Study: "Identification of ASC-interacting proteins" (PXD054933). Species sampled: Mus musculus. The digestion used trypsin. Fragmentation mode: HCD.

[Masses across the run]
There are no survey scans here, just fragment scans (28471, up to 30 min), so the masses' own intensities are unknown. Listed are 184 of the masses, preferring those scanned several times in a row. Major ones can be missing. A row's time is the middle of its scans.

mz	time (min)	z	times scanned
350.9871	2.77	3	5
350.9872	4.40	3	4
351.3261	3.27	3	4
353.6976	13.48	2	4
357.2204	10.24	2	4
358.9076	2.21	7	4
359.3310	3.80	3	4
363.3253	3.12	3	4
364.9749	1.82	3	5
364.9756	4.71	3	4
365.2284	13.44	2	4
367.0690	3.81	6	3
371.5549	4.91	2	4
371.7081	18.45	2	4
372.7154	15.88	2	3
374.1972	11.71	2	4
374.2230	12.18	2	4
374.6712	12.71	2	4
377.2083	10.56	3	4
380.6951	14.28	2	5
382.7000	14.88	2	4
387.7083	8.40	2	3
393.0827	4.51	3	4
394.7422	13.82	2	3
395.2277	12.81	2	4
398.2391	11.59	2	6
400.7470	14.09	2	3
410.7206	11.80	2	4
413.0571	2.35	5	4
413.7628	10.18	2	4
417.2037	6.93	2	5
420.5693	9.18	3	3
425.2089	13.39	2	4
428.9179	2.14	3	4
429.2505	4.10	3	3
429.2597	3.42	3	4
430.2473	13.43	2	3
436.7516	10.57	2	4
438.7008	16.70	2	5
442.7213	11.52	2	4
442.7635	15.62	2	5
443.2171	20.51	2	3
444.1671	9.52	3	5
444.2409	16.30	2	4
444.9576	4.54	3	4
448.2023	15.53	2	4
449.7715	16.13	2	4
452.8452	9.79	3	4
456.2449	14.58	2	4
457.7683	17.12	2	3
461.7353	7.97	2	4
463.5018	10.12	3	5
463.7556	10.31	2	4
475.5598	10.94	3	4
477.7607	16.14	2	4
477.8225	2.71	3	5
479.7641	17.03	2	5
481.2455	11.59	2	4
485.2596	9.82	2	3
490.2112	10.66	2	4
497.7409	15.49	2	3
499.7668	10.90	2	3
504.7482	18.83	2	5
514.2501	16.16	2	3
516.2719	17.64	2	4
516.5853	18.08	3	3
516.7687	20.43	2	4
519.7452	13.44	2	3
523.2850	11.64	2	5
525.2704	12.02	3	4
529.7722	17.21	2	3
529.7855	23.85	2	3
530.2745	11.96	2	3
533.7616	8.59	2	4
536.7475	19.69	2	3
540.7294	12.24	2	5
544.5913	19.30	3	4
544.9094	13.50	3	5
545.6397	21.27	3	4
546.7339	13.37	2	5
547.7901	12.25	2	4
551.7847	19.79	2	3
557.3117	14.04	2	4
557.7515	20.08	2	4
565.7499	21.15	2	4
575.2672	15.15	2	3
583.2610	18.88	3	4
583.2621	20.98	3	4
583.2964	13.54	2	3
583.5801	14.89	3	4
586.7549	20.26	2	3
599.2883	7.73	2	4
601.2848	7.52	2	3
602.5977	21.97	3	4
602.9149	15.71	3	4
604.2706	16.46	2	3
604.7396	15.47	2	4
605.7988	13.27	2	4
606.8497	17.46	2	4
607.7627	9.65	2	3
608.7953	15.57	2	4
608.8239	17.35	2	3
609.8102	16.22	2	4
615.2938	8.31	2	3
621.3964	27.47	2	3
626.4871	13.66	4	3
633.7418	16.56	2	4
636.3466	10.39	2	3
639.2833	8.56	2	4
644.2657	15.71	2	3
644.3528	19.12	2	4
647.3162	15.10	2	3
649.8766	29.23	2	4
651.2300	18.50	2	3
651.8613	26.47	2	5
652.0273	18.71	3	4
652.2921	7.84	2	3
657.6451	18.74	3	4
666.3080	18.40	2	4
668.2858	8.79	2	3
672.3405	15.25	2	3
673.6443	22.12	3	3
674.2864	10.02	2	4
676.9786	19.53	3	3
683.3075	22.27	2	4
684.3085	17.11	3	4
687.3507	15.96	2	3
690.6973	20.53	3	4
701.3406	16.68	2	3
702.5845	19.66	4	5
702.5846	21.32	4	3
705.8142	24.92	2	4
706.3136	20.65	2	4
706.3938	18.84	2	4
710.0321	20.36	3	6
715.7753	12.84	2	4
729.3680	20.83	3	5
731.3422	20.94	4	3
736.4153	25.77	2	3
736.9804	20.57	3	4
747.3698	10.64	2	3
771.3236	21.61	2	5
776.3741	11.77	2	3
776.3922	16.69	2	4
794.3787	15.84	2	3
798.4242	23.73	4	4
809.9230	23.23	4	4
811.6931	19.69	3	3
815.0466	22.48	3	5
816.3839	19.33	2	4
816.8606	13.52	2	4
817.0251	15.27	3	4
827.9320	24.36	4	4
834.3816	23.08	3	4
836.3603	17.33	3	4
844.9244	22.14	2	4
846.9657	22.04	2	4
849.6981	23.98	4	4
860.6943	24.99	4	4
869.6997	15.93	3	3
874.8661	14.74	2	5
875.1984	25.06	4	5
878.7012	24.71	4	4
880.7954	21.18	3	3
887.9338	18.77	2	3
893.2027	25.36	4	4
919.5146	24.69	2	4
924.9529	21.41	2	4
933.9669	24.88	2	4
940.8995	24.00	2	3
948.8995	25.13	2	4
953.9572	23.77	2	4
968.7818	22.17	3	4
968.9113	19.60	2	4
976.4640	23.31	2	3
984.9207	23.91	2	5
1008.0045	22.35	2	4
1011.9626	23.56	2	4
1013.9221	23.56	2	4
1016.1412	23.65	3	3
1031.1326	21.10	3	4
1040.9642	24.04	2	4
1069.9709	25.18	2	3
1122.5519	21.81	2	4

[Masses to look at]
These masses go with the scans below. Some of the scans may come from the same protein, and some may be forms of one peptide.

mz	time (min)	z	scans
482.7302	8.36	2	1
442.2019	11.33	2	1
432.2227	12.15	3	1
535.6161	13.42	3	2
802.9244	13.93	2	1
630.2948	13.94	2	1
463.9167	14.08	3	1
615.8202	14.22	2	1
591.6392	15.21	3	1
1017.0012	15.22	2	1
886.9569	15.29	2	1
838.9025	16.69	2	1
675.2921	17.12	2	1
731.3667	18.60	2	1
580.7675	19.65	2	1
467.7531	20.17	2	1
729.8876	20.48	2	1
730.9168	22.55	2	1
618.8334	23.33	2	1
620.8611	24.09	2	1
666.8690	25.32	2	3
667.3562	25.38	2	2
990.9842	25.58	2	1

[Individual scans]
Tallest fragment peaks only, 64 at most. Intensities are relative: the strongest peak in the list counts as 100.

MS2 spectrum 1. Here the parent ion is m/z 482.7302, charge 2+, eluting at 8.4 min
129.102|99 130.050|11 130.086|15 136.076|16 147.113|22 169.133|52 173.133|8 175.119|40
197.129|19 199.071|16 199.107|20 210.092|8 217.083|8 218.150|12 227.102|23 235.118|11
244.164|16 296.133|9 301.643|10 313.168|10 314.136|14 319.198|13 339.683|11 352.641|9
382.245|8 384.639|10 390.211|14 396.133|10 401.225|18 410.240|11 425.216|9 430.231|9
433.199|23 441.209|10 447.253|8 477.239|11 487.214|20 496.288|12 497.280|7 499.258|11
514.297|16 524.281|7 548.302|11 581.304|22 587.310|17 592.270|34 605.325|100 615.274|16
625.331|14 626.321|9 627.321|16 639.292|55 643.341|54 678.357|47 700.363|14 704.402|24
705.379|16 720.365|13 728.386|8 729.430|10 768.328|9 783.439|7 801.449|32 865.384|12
Sequences that fit: {"VPEPC[+58.0055]HPK": "90%"}
From: Cornifin-B (Sprr1b, Q62267)
Assigned peaks: 129.102 = y1-H2O+; 130.086 = y1-NH3+; 147.113 = y1+; 169.133 = a2+; 197.129 = b2+; 244.164 = y2+; 433.199 = y7++; 639.292 = y5+; 768.328 = y6+; 865.384 = y7+

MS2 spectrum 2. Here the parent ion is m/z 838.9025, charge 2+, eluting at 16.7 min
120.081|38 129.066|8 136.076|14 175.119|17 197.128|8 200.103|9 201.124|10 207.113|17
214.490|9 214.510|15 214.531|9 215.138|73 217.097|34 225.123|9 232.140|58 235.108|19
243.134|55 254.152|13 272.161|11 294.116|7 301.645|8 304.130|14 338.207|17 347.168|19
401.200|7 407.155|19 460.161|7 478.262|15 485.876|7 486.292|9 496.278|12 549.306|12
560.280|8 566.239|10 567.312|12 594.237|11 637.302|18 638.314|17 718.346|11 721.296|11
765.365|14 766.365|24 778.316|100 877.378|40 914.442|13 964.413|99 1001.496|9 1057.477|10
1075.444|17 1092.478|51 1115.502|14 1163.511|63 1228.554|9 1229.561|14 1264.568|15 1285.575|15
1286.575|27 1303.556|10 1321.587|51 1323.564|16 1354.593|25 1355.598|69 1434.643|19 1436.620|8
Sequences that fit: {"EILGTAQSVGC[+58.0055]NVDGR": "90%"}
From: Large ribosomal subunit protein uL11 (Rpl12, P35979)
Assigned peaks: 175.119 = y1+; 200.103 = internal AQ; 215.138 = a2+; 225.123 = b2-H2O+; 232.140 = y2+; 243.134 = b2+; 254.152 = internal LGT-H2O; 272.161 = internal LGT; 338.207 = b3-H2O+; 347.168 = y3+; 496.278 = b5-H2O+; 560.280 = y5+; 567.312 = b6-H2O+; 721.296 = y6+; 765.365 = y15-H2O++; 778.316 = y7+; 877.378 = y8+; 964.413 = y9+; 1075.444 = y10-NH3+; 1092.478 = y10+; 1163.511 = y11+; 1264.568 = y12+; 1303.556 = y13-H2O+; 1321.587 = y13+

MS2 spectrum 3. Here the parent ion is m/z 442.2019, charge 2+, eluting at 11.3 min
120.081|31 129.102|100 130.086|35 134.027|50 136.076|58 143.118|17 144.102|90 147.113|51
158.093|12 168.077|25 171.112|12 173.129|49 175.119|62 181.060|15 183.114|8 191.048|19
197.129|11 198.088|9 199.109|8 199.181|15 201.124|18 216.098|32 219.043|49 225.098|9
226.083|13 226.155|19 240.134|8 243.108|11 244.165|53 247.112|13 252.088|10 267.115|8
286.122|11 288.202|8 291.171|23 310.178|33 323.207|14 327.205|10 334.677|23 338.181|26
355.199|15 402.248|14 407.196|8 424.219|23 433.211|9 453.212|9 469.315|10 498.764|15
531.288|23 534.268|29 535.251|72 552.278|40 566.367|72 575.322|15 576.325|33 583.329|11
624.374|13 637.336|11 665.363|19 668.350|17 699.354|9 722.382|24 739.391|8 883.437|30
Sequences that fit: {"C[+58.0055]GIQNYK": "90%"}
From: Interferon induced protein with tetratricpeptide repeats 1B like 1 (Ifit1bl1, E9PXF7)
Assigned peaks: 129.102 = y1-H2O+; 130.086 = y1-NH3+; 134.027 = a1+; 136.076 = immonium Y; 147.113 = y1+; 191.048 = a2+; 219.043 = b2+; 310.178 = y2+; 407.196 = y3-NH3+; 424.219 = y3+; 534.268 = y4-H2O+; 535.251 = y4-NH3+; 552.278 = y4+; 665.363 = y5+; 722.382 = y6+

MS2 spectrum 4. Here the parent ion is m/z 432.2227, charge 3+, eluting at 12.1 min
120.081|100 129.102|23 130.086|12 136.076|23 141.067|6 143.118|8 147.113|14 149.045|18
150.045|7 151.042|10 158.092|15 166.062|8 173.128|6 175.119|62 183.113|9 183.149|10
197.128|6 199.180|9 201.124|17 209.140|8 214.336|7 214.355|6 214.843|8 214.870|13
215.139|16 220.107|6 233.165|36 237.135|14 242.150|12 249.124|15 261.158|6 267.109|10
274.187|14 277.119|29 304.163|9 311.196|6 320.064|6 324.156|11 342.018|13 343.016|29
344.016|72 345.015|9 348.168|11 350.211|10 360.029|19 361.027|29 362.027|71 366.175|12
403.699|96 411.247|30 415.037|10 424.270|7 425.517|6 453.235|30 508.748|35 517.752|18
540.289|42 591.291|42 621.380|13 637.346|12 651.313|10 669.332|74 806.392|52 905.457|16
Sequences that fit: {"LFEVHEEHVR": "99%"}
From: Protein-associating with the carboxyl-terminal domain of ezrin (Scyl3, Q9DBQ7)
Assigned peaks: 120.081 = immonium F; 158.092 = y1-NH3+; 175.119 = y1+; 209.140 = internal VH-CO; 233.165 = a2+; 237.135 = internal VH; 249.124 = internal FE-CO; 261.158 = b2+; 267.109 = internal HE; 274.187 = y2+; 277.119 = internal FE; 348.168 = internal EVH-H2O; 366.175 = internal EVH; 403.699 = y6++; 411.247 = y3+; 453.235 = y7++; 508.748 = y8-H2O++; 517.752 = y8++; 540.289 = y4+; 591.291 = y9++; 651.313 = y5-H2O+; 669.332 = y5+; 806.392 = y6+; 905.457 = y7+

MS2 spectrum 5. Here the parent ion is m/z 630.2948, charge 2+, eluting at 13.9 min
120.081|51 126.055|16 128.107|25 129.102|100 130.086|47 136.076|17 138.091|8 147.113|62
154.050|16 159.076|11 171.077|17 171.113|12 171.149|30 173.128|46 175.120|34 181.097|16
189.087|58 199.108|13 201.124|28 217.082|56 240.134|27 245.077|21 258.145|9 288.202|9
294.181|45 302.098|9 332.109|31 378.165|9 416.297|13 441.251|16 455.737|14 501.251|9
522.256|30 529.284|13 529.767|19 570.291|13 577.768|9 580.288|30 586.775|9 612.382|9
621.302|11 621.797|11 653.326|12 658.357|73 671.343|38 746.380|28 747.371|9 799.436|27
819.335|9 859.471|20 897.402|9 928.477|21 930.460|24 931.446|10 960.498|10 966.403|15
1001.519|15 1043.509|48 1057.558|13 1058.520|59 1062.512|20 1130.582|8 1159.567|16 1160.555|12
Sequences that fit: {"SEDEKTEFFK": "99%"}
From: Protein-associating with the carboxyl-terminal domain of ezrin (Scyl3, Q9DBQ7)
Assigned peaks: 120.081 = immonium F; 129.102 = y1-H2O+; 130.086 = y1-NH3+; 147.113 = y1+; 189.087 = a2+; 217.082 = b2+; 240.134 = internal EK-H2O; 245.077 = internal ED; 258.145 = internal EK; 294.181 = y2+; 332.109 = b3+; 378.165 = internal TEF; 441.251 = y3+; 455.737 = y7-H2O++; 522.256 = y8++; 570.291 = y4+; 577.768 = y9-H2O++; 586.775 = y9++; 653.326 = y5-H2O+; 671.343 = y5+; 799.436 = y6+; 819.335 = b7+; 928.477 = y7+; 966.403 = b8+; 1043.509 = y8+

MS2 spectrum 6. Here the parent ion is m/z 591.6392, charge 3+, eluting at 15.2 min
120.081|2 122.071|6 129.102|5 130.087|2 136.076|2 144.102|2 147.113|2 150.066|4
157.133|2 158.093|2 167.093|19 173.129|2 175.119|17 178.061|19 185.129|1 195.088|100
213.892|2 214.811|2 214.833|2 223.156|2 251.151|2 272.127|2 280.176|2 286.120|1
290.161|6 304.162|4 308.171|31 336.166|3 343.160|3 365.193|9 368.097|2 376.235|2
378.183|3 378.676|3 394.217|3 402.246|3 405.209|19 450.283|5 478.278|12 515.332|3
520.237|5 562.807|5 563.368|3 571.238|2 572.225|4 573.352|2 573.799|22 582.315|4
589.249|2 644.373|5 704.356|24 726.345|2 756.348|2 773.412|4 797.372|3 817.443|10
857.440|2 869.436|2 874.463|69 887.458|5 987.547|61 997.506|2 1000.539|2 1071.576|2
Sequences that fit: {"QHADHLALNEEIINR": "90%"}
From: Microtubule-actin cross-linking factor 1, isoforms 6/7 (Macf1, Q69ZZ9)
Assigned peaks: 158.093 = y1-NH3+; 175.119 = y1+; 286.120 = b5-H2O++; 343.160 = b6-NH3++; 378.183 = b7-H2O++; 378.676 = b7-NH3++; 402.246 = y3+; 515.332 = y4+; 571.238 = b5-H2O+; 572.225 = b5-NH3+; 589.249 = b5+; 644.373 = y5+; 756.348 = b7-NH3+; 773.412 = y6+; 869.436 = b8-NH3+; 887.458 = y7+; 1000.539 = y8+; 1071.576 = y9+

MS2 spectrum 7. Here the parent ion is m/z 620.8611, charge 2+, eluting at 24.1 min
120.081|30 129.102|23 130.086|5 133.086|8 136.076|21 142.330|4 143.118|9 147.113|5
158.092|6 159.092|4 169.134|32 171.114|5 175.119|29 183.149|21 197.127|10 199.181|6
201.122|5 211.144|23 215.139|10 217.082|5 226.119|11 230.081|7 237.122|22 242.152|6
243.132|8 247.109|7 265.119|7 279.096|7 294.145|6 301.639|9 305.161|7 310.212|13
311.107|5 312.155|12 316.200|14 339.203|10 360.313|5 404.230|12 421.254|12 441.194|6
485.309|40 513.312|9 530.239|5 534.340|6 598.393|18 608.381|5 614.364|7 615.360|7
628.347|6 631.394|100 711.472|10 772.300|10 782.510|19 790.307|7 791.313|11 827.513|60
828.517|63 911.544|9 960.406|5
Sequences that fit: {"ESLEAILPQLK": "98%"}
From: Interferon-induced protein with tetratricopeptide repeats 3 (Ifit3, Q64345)
Assigned peaks: 129.102 = y1-H2O+; 130.086 = y1-NH3+; 147.113 = y1+; 217.082 = b2+; 312.155 = b3-H2O+; 441.194 = b4-H2O+; 485.309 = y4+; 530.239 = b5+; 598.393 = y5+; 711.472 = y6+; 782.510 = y7+; 911.544 = y8+

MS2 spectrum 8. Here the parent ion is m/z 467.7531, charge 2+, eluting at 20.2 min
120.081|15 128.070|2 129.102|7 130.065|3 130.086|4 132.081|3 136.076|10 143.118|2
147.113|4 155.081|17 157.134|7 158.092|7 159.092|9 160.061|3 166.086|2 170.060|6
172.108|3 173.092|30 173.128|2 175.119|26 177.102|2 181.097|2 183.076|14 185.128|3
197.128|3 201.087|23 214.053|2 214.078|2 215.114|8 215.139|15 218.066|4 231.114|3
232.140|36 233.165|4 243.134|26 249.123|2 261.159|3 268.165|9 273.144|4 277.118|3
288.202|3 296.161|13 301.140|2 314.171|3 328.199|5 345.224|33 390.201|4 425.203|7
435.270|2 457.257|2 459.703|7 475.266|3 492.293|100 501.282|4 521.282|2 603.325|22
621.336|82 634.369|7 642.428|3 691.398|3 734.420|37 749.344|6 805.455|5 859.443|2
Sequences that fit: {"EALEFLGR": "99%"}
From: Interferon induced protein with tetratricpeptide repeats 1B like 1 (Ifit1bl1, E9PXF7)
Assigned peaks: 120.081 = immonium F; 157.134 = internal AL-CO; 158.092 = y1-NH3+; 173.092 = a2+; 175.119 = y1+; 183.076 = b2-H2O+; 185.128 = internal AL; 201.087 = b2+; 215.114 = y2-NH3+; 215.139 = internal LE-CO; 232.140 = y2+; 233.165 = internal FL-CO; 243.134 = internal LE; 249.123 = internal EF-CO; 261.159 = internal FL; 277.118 = internal EF; 296.161 = b3-H2O+; 314.171 = b3+; 328.199 = y3-NH3+; 345.224 = y3+; 390.201 = internal LEF; 425.203 = b4-H2O+; 475.266 = y4-NH3+; 492.293 = y4+; 603.325 = y5-H2O+; 621.336 = y5+; 734.420 = y6+; 805.455 = y7+

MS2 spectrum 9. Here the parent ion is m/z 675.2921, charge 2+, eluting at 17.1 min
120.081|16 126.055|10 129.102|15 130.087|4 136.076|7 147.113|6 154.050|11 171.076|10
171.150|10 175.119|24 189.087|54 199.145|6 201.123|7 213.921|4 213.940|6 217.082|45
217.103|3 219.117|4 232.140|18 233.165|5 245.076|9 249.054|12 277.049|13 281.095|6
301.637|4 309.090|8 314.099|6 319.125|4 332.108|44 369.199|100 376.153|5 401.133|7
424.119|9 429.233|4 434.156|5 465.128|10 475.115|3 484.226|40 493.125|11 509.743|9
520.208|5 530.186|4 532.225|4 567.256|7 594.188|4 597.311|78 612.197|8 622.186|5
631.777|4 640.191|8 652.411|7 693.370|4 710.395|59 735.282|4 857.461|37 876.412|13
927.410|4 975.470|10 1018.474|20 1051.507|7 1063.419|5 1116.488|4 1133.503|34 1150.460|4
Sequences that fit: {"SEDC[+58.0055]FILDHGR": "90%"}
From: Gelsolin (Gsn, P13020)
Assigned peaks: 120.081 = immonium F; 175.119 = y1+; 189.087 = a2+; 217.082 = b2+; 232.140 = y2+; 245.076 = internal ED; 249.054 = internal DC[+58.0055]-CO; 277.049 = internal DC[+58.0055]; 281.095 = internal C[+58.0055]F-CO; 309.090 = internal C[+58.0055]F; 314.099 = b3-H2O+; 332.108 = b3+; 369.199 = y3+; 424.119 = internal DC[+58.0055]F; 429.233 = y7++; 465.128 = a4+; 475.115 = b4-H2O+; 484.226 = y4+; 493.125 = b4+; 509.743 = y8++; 567.256 = y9++; 597.311 = y5+; 612.197 = a5+; 622.186 = b5-H2O+; 631.777 = y10++; 640.191 = b5+; 693.370 = y6-NH3+; 710.395 = y6+; 857.461 = y7+; 1018.474 = y8+; 1116.488 = y9-NH3+; 1133.503 = y9+

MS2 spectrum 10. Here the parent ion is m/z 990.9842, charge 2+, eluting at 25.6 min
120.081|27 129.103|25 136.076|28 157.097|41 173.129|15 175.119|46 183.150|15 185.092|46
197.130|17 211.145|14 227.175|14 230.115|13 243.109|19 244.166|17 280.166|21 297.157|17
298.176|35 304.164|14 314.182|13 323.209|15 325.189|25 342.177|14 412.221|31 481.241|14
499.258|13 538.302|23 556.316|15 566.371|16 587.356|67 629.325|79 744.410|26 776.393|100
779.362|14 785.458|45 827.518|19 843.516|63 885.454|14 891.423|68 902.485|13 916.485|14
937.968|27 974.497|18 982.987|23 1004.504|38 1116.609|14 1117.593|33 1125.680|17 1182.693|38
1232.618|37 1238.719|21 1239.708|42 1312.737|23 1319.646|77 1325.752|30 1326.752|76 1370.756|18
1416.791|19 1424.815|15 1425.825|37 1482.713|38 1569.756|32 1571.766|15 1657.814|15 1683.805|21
Sequences that fit: {"SPLNSYSDLIDFPEVER": "99%"}
From: Interferon-induced protein with tetratricopeptide repeats 3 (Ifit3, Q64345)
Assigned peaks: 120.081 = immonium F; 136.076 = immonium Y; 157.097 = a2+; 175.119 = y1+; 183.150 = internal PL-CO; 185.092 = b2+; 211.145 = internal PL; 227.175 = internal LI; 280.166 = b3-H2O+; 298.176 = b3+; 304.164 = y2+; 325.189 = internal PLN; 412.221 = b4+; 481.241 = b5-H2O+; 499.258 = b5+; 629.325 = y5+; 776.393 = y6+; 891.423 = y7+; 1004.504 = y8+; 1117.593 = y9+; 1232.618 = y10+; 1319.646 = y11+; 1482.713 = y12+; 1569.756 = y13+; 1683.805 = y14+

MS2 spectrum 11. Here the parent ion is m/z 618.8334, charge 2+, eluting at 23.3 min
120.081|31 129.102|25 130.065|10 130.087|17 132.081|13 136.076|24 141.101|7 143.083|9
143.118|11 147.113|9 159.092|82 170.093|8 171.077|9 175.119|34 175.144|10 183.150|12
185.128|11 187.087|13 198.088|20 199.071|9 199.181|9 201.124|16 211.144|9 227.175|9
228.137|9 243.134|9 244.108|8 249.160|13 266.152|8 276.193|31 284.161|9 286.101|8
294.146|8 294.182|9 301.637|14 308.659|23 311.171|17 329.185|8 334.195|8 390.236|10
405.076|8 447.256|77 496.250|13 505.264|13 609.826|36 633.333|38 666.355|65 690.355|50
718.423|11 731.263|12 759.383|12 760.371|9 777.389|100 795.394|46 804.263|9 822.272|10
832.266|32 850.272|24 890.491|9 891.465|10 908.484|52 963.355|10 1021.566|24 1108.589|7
Sequences that fit: {"QSILEGLSFSR": "98%"}
From: Constitutive coactivator of PPAR-gamma-like protein 1 (FAM120A, Q6A0A9)
Assigned peaks: 120.081 = immonium F; 175.119 = y1+; 198.088 = b2-H2O+; 199.071 = b2-NH3+; 311.171 = b3-H2O+; 329.185 = b3+; 496.250 = y4+; 609.826 = precursor-H2O++; 666.355 = y6+; 777.389 = y7-H2O+; 795.394 = y7+; 891.465 = y8-NH3+; 908.484 = y8+; 1021.566 = y9+; 1108.589 = y10+

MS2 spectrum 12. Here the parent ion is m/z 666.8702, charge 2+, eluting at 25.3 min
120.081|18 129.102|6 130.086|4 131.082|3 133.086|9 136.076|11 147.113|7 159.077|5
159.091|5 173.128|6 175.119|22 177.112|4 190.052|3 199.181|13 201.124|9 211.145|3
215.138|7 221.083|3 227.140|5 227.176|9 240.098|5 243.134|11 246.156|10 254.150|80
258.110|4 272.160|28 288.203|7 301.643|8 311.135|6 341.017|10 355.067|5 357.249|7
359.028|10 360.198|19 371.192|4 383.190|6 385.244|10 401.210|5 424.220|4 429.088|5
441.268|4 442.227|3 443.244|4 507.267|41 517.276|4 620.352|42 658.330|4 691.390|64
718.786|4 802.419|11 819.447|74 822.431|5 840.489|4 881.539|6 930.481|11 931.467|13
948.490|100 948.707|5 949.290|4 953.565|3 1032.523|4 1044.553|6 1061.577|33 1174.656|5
Sequences that fit: {"ASLLEQALFNAR": "99%"}
From: Microtubule-actin cross-linking factor 1, isoforms 6/7 (Macf1, Q69ZZ9)
Assigned peaks: 120.081 = immonium F; 131.082 = a2+; 159.077 = b2+; 173.128 = internal SL-CO; 175.119 = y1+; 199.181 = internal LL-CO; 201.124 = internal SL; 215.138 = internal LE-CO; 227.176 = internal LL; 240.098 = internal EQ-H2O; 243.134 = internal LE; 246.156 = y2+; 254.150 = b3-H2O+; 258.110 = internal EQ; 272.160 = b3+; 357.249 = a4+; 360.198 = y3+; 371.192 = internal LEQ; 385.244 = b4+; 442.227 = internal LEQA; 507.267 = y4+; 620.352 = y5+; 691.390 = y6+; 802.419 = y7-NH3+; 819.447 = y7+; 930.481 = y8-H2O+; 931.467 = y8-NH3+; 948.490 = y8+; 1044.553 = y9-NH3+; 1061.577 = y9+; 1174.656 = y10+

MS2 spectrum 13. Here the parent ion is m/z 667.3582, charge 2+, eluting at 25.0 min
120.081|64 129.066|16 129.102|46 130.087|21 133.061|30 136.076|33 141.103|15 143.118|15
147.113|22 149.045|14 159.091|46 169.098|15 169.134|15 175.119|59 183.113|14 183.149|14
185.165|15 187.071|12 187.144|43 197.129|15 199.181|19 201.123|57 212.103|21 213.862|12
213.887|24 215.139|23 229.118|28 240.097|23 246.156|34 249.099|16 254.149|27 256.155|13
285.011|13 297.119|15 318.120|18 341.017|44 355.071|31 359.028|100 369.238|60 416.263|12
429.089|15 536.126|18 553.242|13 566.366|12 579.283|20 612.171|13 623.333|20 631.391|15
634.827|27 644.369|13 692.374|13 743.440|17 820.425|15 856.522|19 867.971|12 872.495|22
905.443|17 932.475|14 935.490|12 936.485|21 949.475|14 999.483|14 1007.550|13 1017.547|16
Sequences that fit: {"ASLLEQALFN(+0.98)AR": "50%"}
From: Microtubule-actin cross-linking factor 1, isoforms 6/7 (Macf1, Q69ZZ9), if the peptide is right
Assigned peaks: 120.081 = immonium F; 175.119 = y1+; 246.156 = y2+; 254.149 = b3-H2O+; 623.333 = y11-NH3++; 692.374 = y6+; 820.425 = y7+; 949.475 = y8+

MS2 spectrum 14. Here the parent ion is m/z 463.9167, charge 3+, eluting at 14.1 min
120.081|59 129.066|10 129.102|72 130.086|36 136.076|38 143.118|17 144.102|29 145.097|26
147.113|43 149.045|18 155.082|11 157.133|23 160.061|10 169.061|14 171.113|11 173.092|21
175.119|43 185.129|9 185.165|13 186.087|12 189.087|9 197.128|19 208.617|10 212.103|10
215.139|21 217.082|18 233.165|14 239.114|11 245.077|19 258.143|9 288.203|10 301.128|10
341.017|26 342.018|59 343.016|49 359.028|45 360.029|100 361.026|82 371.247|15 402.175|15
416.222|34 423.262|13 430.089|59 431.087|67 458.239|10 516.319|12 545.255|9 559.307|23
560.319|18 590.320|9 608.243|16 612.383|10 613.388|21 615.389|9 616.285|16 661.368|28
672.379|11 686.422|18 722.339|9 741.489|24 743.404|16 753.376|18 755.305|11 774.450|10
Sequences that fit: {"KSEEAAITHYLK": "99%"}
From: Interferon induced protein with tetratricpeptide repeats 1B like 1 (Ifit1bl1, E9PXF7)
Assigned peaks: 129.102 = y1-H2O+; 130.086 = y1-NH3+; 136.076 = immonium Y; 147.113 = y1+; 173.092 = b3++; 423.262 = y3+; 458.239 = precursor-NH3+++; 545.255 = b5+; 560.319 = y4+; 661.368 = y5+; 774.450 = y6+

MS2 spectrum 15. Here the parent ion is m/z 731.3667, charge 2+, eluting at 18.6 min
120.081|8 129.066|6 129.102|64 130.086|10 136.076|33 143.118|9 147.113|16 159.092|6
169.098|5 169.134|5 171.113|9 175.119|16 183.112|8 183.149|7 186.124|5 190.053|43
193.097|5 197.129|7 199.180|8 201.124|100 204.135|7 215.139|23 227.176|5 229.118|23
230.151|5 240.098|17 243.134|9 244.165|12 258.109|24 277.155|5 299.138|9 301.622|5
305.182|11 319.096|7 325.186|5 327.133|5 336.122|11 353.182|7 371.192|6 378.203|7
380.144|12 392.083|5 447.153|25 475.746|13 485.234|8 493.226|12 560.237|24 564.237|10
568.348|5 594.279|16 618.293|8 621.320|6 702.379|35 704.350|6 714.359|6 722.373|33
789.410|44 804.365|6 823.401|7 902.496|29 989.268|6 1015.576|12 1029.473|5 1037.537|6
Sequences that fit: {"(+42.01)-M(+15.99)EQLLSPSNVSAK": "99%"}
From: Interferon induced protein with tetratricpeptide repeats 1B like 1 (Ifit1bl1, E9PXF7)
Assigned peaks: 129.102 = y1-H2O+; 130.086 = y1-NH3+; 147.113 = y1+; 190.053 = b1+; 199.180 = internal LL-CO; 201.124 = y2-NH3+; 227.176 = internal LL; 240.098 = internal EQ-H2O; 258.109 = internal EQ; 305.182 = y3+; 319.096 = b2+; 353.182 = internal EQL-H2O; 371.192 = internal EQL; 447.153 = b3+; 485.234 = internal PSNVS; 560.237 = b4+; 702.379 = y7+; 789.410 = y8+; 902.496 = y9+; 1015.576 = y10+

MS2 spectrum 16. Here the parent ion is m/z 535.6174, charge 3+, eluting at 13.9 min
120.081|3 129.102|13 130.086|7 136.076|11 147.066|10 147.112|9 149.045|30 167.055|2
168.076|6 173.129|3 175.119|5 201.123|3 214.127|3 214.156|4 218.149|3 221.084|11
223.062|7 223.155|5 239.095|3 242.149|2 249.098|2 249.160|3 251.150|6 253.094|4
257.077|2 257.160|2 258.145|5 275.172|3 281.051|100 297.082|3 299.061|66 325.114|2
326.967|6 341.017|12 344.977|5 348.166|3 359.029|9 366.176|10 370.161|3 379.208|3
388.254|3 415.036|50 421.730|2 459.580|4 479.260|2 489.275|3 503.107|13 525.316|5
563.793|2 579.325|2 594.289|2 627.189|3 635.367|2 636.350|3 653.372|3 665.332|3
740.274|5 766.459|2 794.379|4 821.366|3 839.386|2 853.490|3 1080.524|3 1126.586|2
Sequences that fit: {"LDHIDGTSLQHLQK": "90%"}
From: Interferon induced protein with tetratricpeptide repeats 1B like 1 (Ifit1bl1, E9PXF7)
Assigned peaks: 129.102 = y1-H2O+; 130.086 = y1-NH3+; 147.112 = y1+; 201.123 = a2+; 257.160 = y2-H2O+; 258.145 = y2-NH3+; 275.172 = y2+; 348.166 = b3-H2O+; 366.176 = b3+; 388.254 = y3+; 459.580 = y12+++; 479.260 = b4+; 525.316 = y4+; 563.793 = y10++; 594.289 = b5+; 636.350 = y5-NH3+; 653.372 = y5+; 766.459 = y6+; 821.366 = b8-H2O+; 839.386 = b8+; 853.490 = y7+; 1080.524 = b10+; 1126.586 = y10+

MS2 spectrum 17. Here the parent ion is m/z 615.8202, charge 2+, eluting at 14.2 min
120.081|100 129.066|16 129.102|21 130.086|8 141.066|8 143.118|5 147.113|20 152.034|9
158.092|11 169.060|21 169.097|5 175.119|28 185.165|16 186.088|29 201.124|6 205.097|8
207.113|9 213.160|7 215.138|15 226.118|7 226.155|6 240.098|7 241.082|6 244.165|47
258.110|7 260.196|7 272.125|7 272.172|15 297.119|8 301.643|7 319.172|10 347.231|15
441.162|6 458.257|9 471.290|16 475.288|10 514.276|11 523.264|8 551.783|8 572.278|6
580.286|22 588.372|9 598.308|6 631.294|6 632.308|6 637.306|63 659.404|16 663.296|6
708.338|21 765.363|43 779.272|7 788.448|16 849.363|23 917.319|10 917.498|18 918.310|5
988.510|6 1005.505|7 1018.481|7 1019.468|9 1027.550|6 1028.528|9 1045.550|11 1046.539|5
Sequences that fit: {"GQQEEALQSLK": "99%"}
From: Interferon induced protein with tetratricpeptide repeats 1B like 1 (Ifit1bl1, E9PXF7)
Assigned peaks: 129.102 = y1-H2O+; 130.086 = y1-NH3+; 147.113 = y1+; 158.092 = a2+; 169.060 = b2-NH3+; 186.088 = b2+; 260.196 = y2+; 297.119 = b3-NH3+; 347.231 = y3+; 458.257 = y4-NH3+; 475.288 = y4+; 514.276 = y9-H2O++; 588.372 = y5+; 659.404 = y6+; 788.448 = y7+; 917.498 = y8+; 1027.550 = y9-H2O+; 1028.528 = y9-NH3+; 1045.550 = y9+

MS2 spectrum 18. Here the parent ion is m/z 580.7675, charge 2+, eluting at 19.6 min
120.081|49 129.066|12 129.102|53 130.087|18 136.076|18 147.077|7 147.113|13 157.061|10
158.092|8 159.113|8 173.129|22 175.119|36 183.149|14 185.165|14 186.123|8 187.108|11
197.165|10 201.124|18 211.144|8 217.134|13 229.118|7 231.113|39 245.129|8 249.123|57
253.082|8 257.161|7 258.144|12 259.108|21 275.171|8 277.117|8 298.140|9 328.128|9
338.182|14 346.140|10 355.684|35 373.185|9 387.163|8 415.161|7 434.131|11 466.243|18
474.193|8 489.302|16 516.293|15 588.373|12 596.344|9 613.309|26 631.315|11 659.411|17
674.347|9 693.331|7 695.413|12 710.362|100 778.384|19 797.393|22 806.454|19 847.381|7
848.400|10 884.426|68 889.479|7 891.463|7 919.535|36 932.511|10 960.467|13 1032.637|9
Sequences that fit: {"EFSSPFQYR": "90%"}
From: Interferon induced protein with tetratricpeptide repeats 1B like 1 (Ifit1bl1, E9PXF7)
Assigned peaks: 120.081 = immonium F; 136.076 = immonium Y; 158.092 = y1-NH3+; 175.119 = y1+; 217.134 = internal PF-CO; 245.129 = internal PF; 249.123 = a2+; 259.108 = b2-H2O+; 277.117 = b2+; 338.182 = y2+; 346.140 = b3-H2O+; 355.684 = y5++; 373.185 = internal PFQ; 466.243 = y3+; 613.309 = y4+; 693.331 = y5-NH3+; 710.362 = y5+; 797.393 = y6+; 884.426 = y7+

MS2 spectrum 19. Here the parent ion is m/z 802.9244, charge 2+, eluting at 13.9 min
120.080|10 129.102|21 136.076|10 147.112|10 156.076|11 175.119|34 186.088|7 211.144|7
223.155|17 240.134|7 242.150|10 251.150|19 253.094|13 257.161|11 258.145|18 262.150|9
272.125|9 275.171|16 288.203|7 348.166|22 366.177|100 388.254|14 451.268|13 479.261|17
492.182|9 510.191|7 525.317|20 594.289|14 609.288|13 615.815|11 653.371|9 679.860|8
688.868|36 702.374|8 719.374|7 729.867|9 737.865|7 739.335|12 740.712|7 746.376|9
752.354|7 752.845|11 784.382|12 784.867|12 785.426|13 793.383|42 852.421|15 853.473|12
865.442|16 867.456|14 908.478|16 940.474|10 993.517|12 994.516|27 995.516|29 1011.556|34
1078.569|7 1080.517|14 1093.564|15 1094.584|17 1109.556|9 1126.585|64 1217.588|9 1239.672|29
Same neutral mass as scan 16, at another charge and at about the same time. Shared peaks include that scan's b10+, y1+, y2+, y3+, y4+, y5+, y7+ and y10+.
Sequences that fit: {"LDHIDGTSLQHLQK": "99%"}
From: Interferon induced protein with tetratricpeptide repeats 1B like 1 (Ifit1bl1, E9PXF7)
Assigned peaks: 129.102 = y1-H2O+; 147.112 = y1+; 223.155 = internal HI-CO; 242.150 = internal LQ; 251.150 = internal HI; 253.094 = internal DH; 257.161 = y2-H2O+; 258.145 = y2-NH3+; 275.171 = y2+; 348.166 = b3-H2O+; 366.177 = b3+; 388.254 = y3+; 451.268 = a4+; 479.261 = b4+; 525.317 = y4+; 594.289 = b5+; 609.288 = b11++; 653.371 = y5+; 679.860 = y12-H2O++; 688.868 = y12++; 729.867 = b13++; 737.865 = y13-NH3++; 746.376 = y13++; 752.354 = b7+; 853.473 = y7+; 994.516 = y9-NH3+; 995.516 = y9-NH3+ 13C; 1011.556 = y9+; 1080.517 = b10+; 1109.556 = y10-NH3+; 1126.585 = y10+; 1217.588 = b11+; 1239.672 = y11+

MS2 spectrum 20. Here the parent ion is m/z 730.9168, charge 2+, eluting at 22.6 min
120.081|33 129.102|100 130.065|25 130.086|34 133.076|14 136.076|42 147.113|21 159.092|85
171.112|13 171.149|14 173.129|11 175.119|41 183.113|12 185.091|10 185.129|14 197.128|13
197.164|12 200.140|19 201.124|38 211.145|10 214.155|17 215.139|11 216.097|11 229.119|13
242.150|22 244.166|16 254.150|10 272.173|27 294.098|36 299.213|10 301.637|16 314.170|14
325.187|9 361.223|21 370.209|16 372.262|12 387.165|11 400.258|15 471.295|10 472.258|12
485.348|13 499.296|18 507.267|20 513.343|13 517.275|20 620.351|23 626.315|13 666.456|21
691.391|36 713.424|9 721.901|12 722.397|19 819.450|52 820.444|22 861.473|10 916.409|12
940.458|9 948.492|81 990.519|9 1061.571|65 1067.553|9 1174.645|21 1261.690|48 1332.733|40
Against scan 12, the neutral mass is about 128.09 Da heavier. Recurring here: scan 12's y1+, y4+, y5+, y6+, y7+, y8+, y9+ and y10+. Shifted by that mass: that scan's b3+ to 400.258 (b4+ here), b4+ to 513.343 (b5+ here).
Sequences that fit: {"KASLLEQALFNAR": "99%"}
From: Microtubule-actin cross-linking factor 1, isoforms 6/7 (Macf1, Q69ZZ9)
Assigned peaks: 120.081 = immonium F; 175.119 = y1+; 183.113 = b2-NH3+; 200.140 = b2+; 372.262 = a4+; 400.258 = b4+; 485.348 = a5+; 507.267 = y4+; 513.343 = b5+; 620.351 = y5+; 691.391 = y6+; 721.901 = precursor-H2O++; 722.397 = precursor-NH3++; 819.450 = y7+; 948.492 = y8+; 1061.571 = y9+; 1174.645 = y10+; 1261.690 = y11+; 1332.733 = y12+

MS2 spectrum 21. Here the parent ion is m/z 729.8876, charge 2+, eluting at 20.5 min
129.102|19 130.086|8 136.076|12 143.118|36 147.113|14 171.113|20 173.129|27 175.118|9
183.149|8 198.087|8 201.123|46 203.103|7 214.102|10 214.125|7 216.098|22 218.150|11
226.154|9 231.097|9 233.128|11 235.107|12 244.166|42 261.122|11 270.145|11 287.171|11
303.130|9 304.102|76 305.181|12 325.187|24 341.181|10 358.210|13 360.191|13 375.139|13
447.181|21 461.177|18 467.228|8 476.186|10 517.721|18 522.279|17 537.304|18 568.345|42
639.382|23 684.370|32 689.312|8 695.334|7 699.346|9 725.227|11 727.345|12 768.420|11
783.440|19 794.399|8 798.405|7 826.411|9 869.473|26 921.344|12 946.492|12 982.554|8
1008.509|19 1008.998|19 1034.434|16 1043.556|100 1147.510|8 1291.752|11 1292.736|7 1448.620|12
Sequences that fit: {"ISSQPYVFGYVAK": "99%"}
From: Interferon induced protein with tetratricpeptide repeats 1B like 1 (Ifit1bl1, E9PXF7)
Assigned peaks: 129.102 = y1-H2O+; 130.086 = y1-NH3+; 136.076 = immonium Y; 147.113 = y1+; 173.129 = a2+; 201.123 = b2+; 218.150 = y2+; 270.145 = b3-H2O+; 303.130 = internal SSQ; 360.191 = internal PYV; 467.228 = internal YVFG; 522.279 = y9++; 537.304 = y5+; 684.370 = y6+; 727.345 = internal PYVFGY; 783.440 = y7+; 1043.556 = y9+

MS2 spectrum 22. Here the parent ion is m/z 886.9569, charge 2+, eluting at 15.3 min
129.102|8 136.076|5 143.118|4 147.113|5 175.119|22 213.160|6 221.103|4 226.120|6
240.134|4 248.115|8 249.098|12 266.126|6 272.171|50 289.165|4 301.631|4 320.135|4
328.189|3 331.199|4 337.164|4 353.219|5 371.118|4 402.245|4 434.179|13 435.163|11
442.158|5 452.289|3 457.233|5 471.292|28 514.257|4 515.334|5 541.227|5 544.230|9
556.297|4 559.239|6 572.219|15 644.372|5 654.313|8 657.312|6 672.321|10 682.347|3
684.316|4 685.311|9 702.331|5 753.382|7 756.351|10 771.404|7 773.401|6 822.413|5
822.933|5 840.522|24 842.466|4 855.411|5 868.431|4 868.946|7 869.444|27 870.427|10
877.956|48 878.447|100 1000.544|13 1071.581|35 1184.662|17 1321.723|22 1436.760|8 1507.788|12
Same neutral mass as scan 6, in a different charge state and at about the same time. Recurring here: that scan's y1+, y3+, y4+, y5+, y8+ and y9+.
Sequences that fit: {"QHADHLALNEEIINR": "99%"}
From: Microtubule-actin cross-linking factor 1, isoforms 6/7 (Macf1, Q69ZZ9)
Assigned peaks: 175.119 = y1+; 248.115 = b2-H2O+; 249.098 = b2-NH3+; 266.126 = b2+; 289.165 = y2+; 320.135 = b3-NH3+; 337.164 = b3+; 402.245 = y3+; 434.179 = b4-H2O+; 435.163 = b4-NH3+; 515.334 = y4+; 572.219 = b5-NH3+; 644.372 = y5+; 684.316 = b6-H2O+; 685.311 = b6-NH3+; 702.331 = b6+; 756.351 = b7-NH3+; 822.933 = y14++; 868.431 = b8-H2O+; 869.444 = y7-H2O+; 870.427 = y7-NH3+; 877.956 = precursor-H2O++; 878.447 = precursor-NH3++; 1000.544 = y8+; 1071.581 = y9+; 1184.662 = y10+; 1321.723 = y11+; 1436.760 = y12+; 1507.788 = y13+

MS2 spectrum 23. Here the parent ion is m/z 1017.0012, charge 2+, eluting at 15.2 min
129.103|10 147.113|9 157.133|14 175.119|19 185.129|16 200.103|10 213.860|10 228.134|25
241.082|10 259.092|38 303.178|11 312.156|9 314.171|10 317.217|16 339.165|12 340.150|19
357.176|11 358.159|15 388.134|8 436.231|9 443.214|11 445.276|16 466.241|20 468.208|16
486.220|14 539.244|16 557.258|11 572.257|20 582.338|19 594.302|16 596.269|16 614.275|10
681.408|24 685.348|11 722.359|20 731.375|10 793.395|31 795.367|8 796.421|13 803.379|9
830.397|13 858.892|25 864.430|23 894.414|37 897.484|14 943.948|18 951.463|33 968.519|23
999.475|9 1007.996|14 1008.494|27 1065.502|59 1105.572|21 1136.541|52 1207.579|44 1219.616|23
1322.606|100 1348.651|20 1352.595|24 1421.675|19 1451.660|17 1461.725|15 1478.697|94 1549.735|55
Sequences that fit: {"ALEEEIENHATDVHQAVK": "99%"}
From: Microtubule-actin cross-linking factor 1, isoforms 6/7 (Macf1, Q69ZZ9)
Assigned peaks: 129.103 = y1-H2O+; 147.113 = y1+; 157.133 = a2+; 185.129 = b2+; 200.103 = internal QA; 241.082 = internal EE-H2O; 259.092 = internal EE; 314.171 = b3+; 317.217 = y3+; 339.165 = internal IEN-H2O; 357.176 = internal IEN; 388.134 = internal EEE; 436.231 = internal VHQA; 443.214 = b4+; 445.276 = y4+; 486.220 = internal EIEN; 572.257 = b5+; 582.338 = y5+; 681.408 = y6+; 685.348 = b6+; 731.375 = y13++; 796.421 = y7+; 858.892 = b15++; 894.414 = b16++; 897.484 = y8+; 943.948 = b17++; 968.519 = y9+; 1007.996 = precursor-H2O++; 1008.494 = precursor-NH3++; 1105.572 = y10+; 1219.616 = y11+; 1348.651 = y12+; 1352.595 = b12+; 1451.660 = b13+; 1461.725 = y13+

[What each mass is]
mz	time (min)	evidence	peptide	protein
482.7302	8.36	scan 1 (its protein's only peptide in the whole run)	VPEPC[+58.0055]HPK	Sprr1b (rests on one peptide)
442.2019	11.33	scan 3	C[+58.0055]GIQNYK	Ifit1bl1
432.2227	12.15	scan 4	LFEVHEEHVR	Scyl3
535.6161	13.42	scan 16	LDHIDGTSLQHLQK	Ifit1bl1
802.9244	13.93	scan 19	LDHIDGTSLQHLQK	Ifit1bl1
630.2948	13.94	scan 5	SEDEKTEFFK	Scyl3
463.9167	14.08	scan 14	KSEEAAITHYLK	Ifit1bl1
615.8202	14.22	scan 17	GQQEEALQSLK	Ifit1bl1
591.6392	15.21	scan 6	QHADHLALNEEIINR	Macf1
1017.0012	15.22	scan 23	ALEEEIENHATDVHQAVK	Macf1
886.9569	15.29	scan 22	QHADHLALNEEIINR	Macf1
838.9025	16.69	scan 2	EILGTAQSVGC[+58.0055]NVDGR	Rpl12
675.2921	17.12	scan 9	SEDC[+58.0055]FILDHGR	Gsn
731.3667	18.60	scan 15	(+42.01)-M(+15.99)EQLLSPSNVSAK	Ifit1bl1
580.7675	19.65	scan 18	EFSSPFQYR	Ifit1bl1
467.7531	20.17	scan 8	EALEFLGR	Ifit1bl1
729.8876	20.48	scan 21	ISSQPYVFGYVAK	Ifit1bl1
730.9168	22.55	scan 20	KASLLEQALFNAR	Macf1
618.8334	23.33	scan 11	QSILEGLSFSR	FAM120A
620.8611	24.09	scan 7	ESLEAILPQLK	Ifit3
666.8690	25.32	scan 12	ASLLEQALFNAR	Macf1
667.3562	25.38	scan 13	ASLLEQALFN(+0.98)AR (only a guess)	Macf1, if the peptide is right
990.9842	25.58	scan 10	SPLNSYSDLIDFPEVER	Ifit3

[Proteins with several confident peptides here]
- Scans 3, 8, 14, 15, 16, 17, 18, 19 and 21: 8 peptides of Interferon induced protein with tetratricpeptide repeats 1B like 1 (Ifit1bl1, E9PXF7). These scans cover residues 1-13, 74-84, 132-140, 157-163, 193-206, 245-257, 267-274 and 391-402 of its 470 residues.
- Scans 4 and 5: 2 peptides of Protein-associating with the carboxyl-terminal domain of ezrin (Scyl3, Q9DBQ7). These scans cover residues 263-272 and 345-354 of its 735 residues.
- Scans 6, 12, 20, 22 and 23: 4 peptides of Microtubule-actin cross-linking factor 1, isoforms 6/7 (Macf1, Q69ZZ9). These scans cover residues 1311-1328, 1366-1378 and 1414-1428 of its 3305 residues. Scan 13 may belong here too.
- Scans 7 and 10: 2 peptides of Interferon-induced protein with tetratricopeptide repeats 3 (Ifit3, Q64345). These scans cover residues 7-17 and 327-343 of its 403 residues.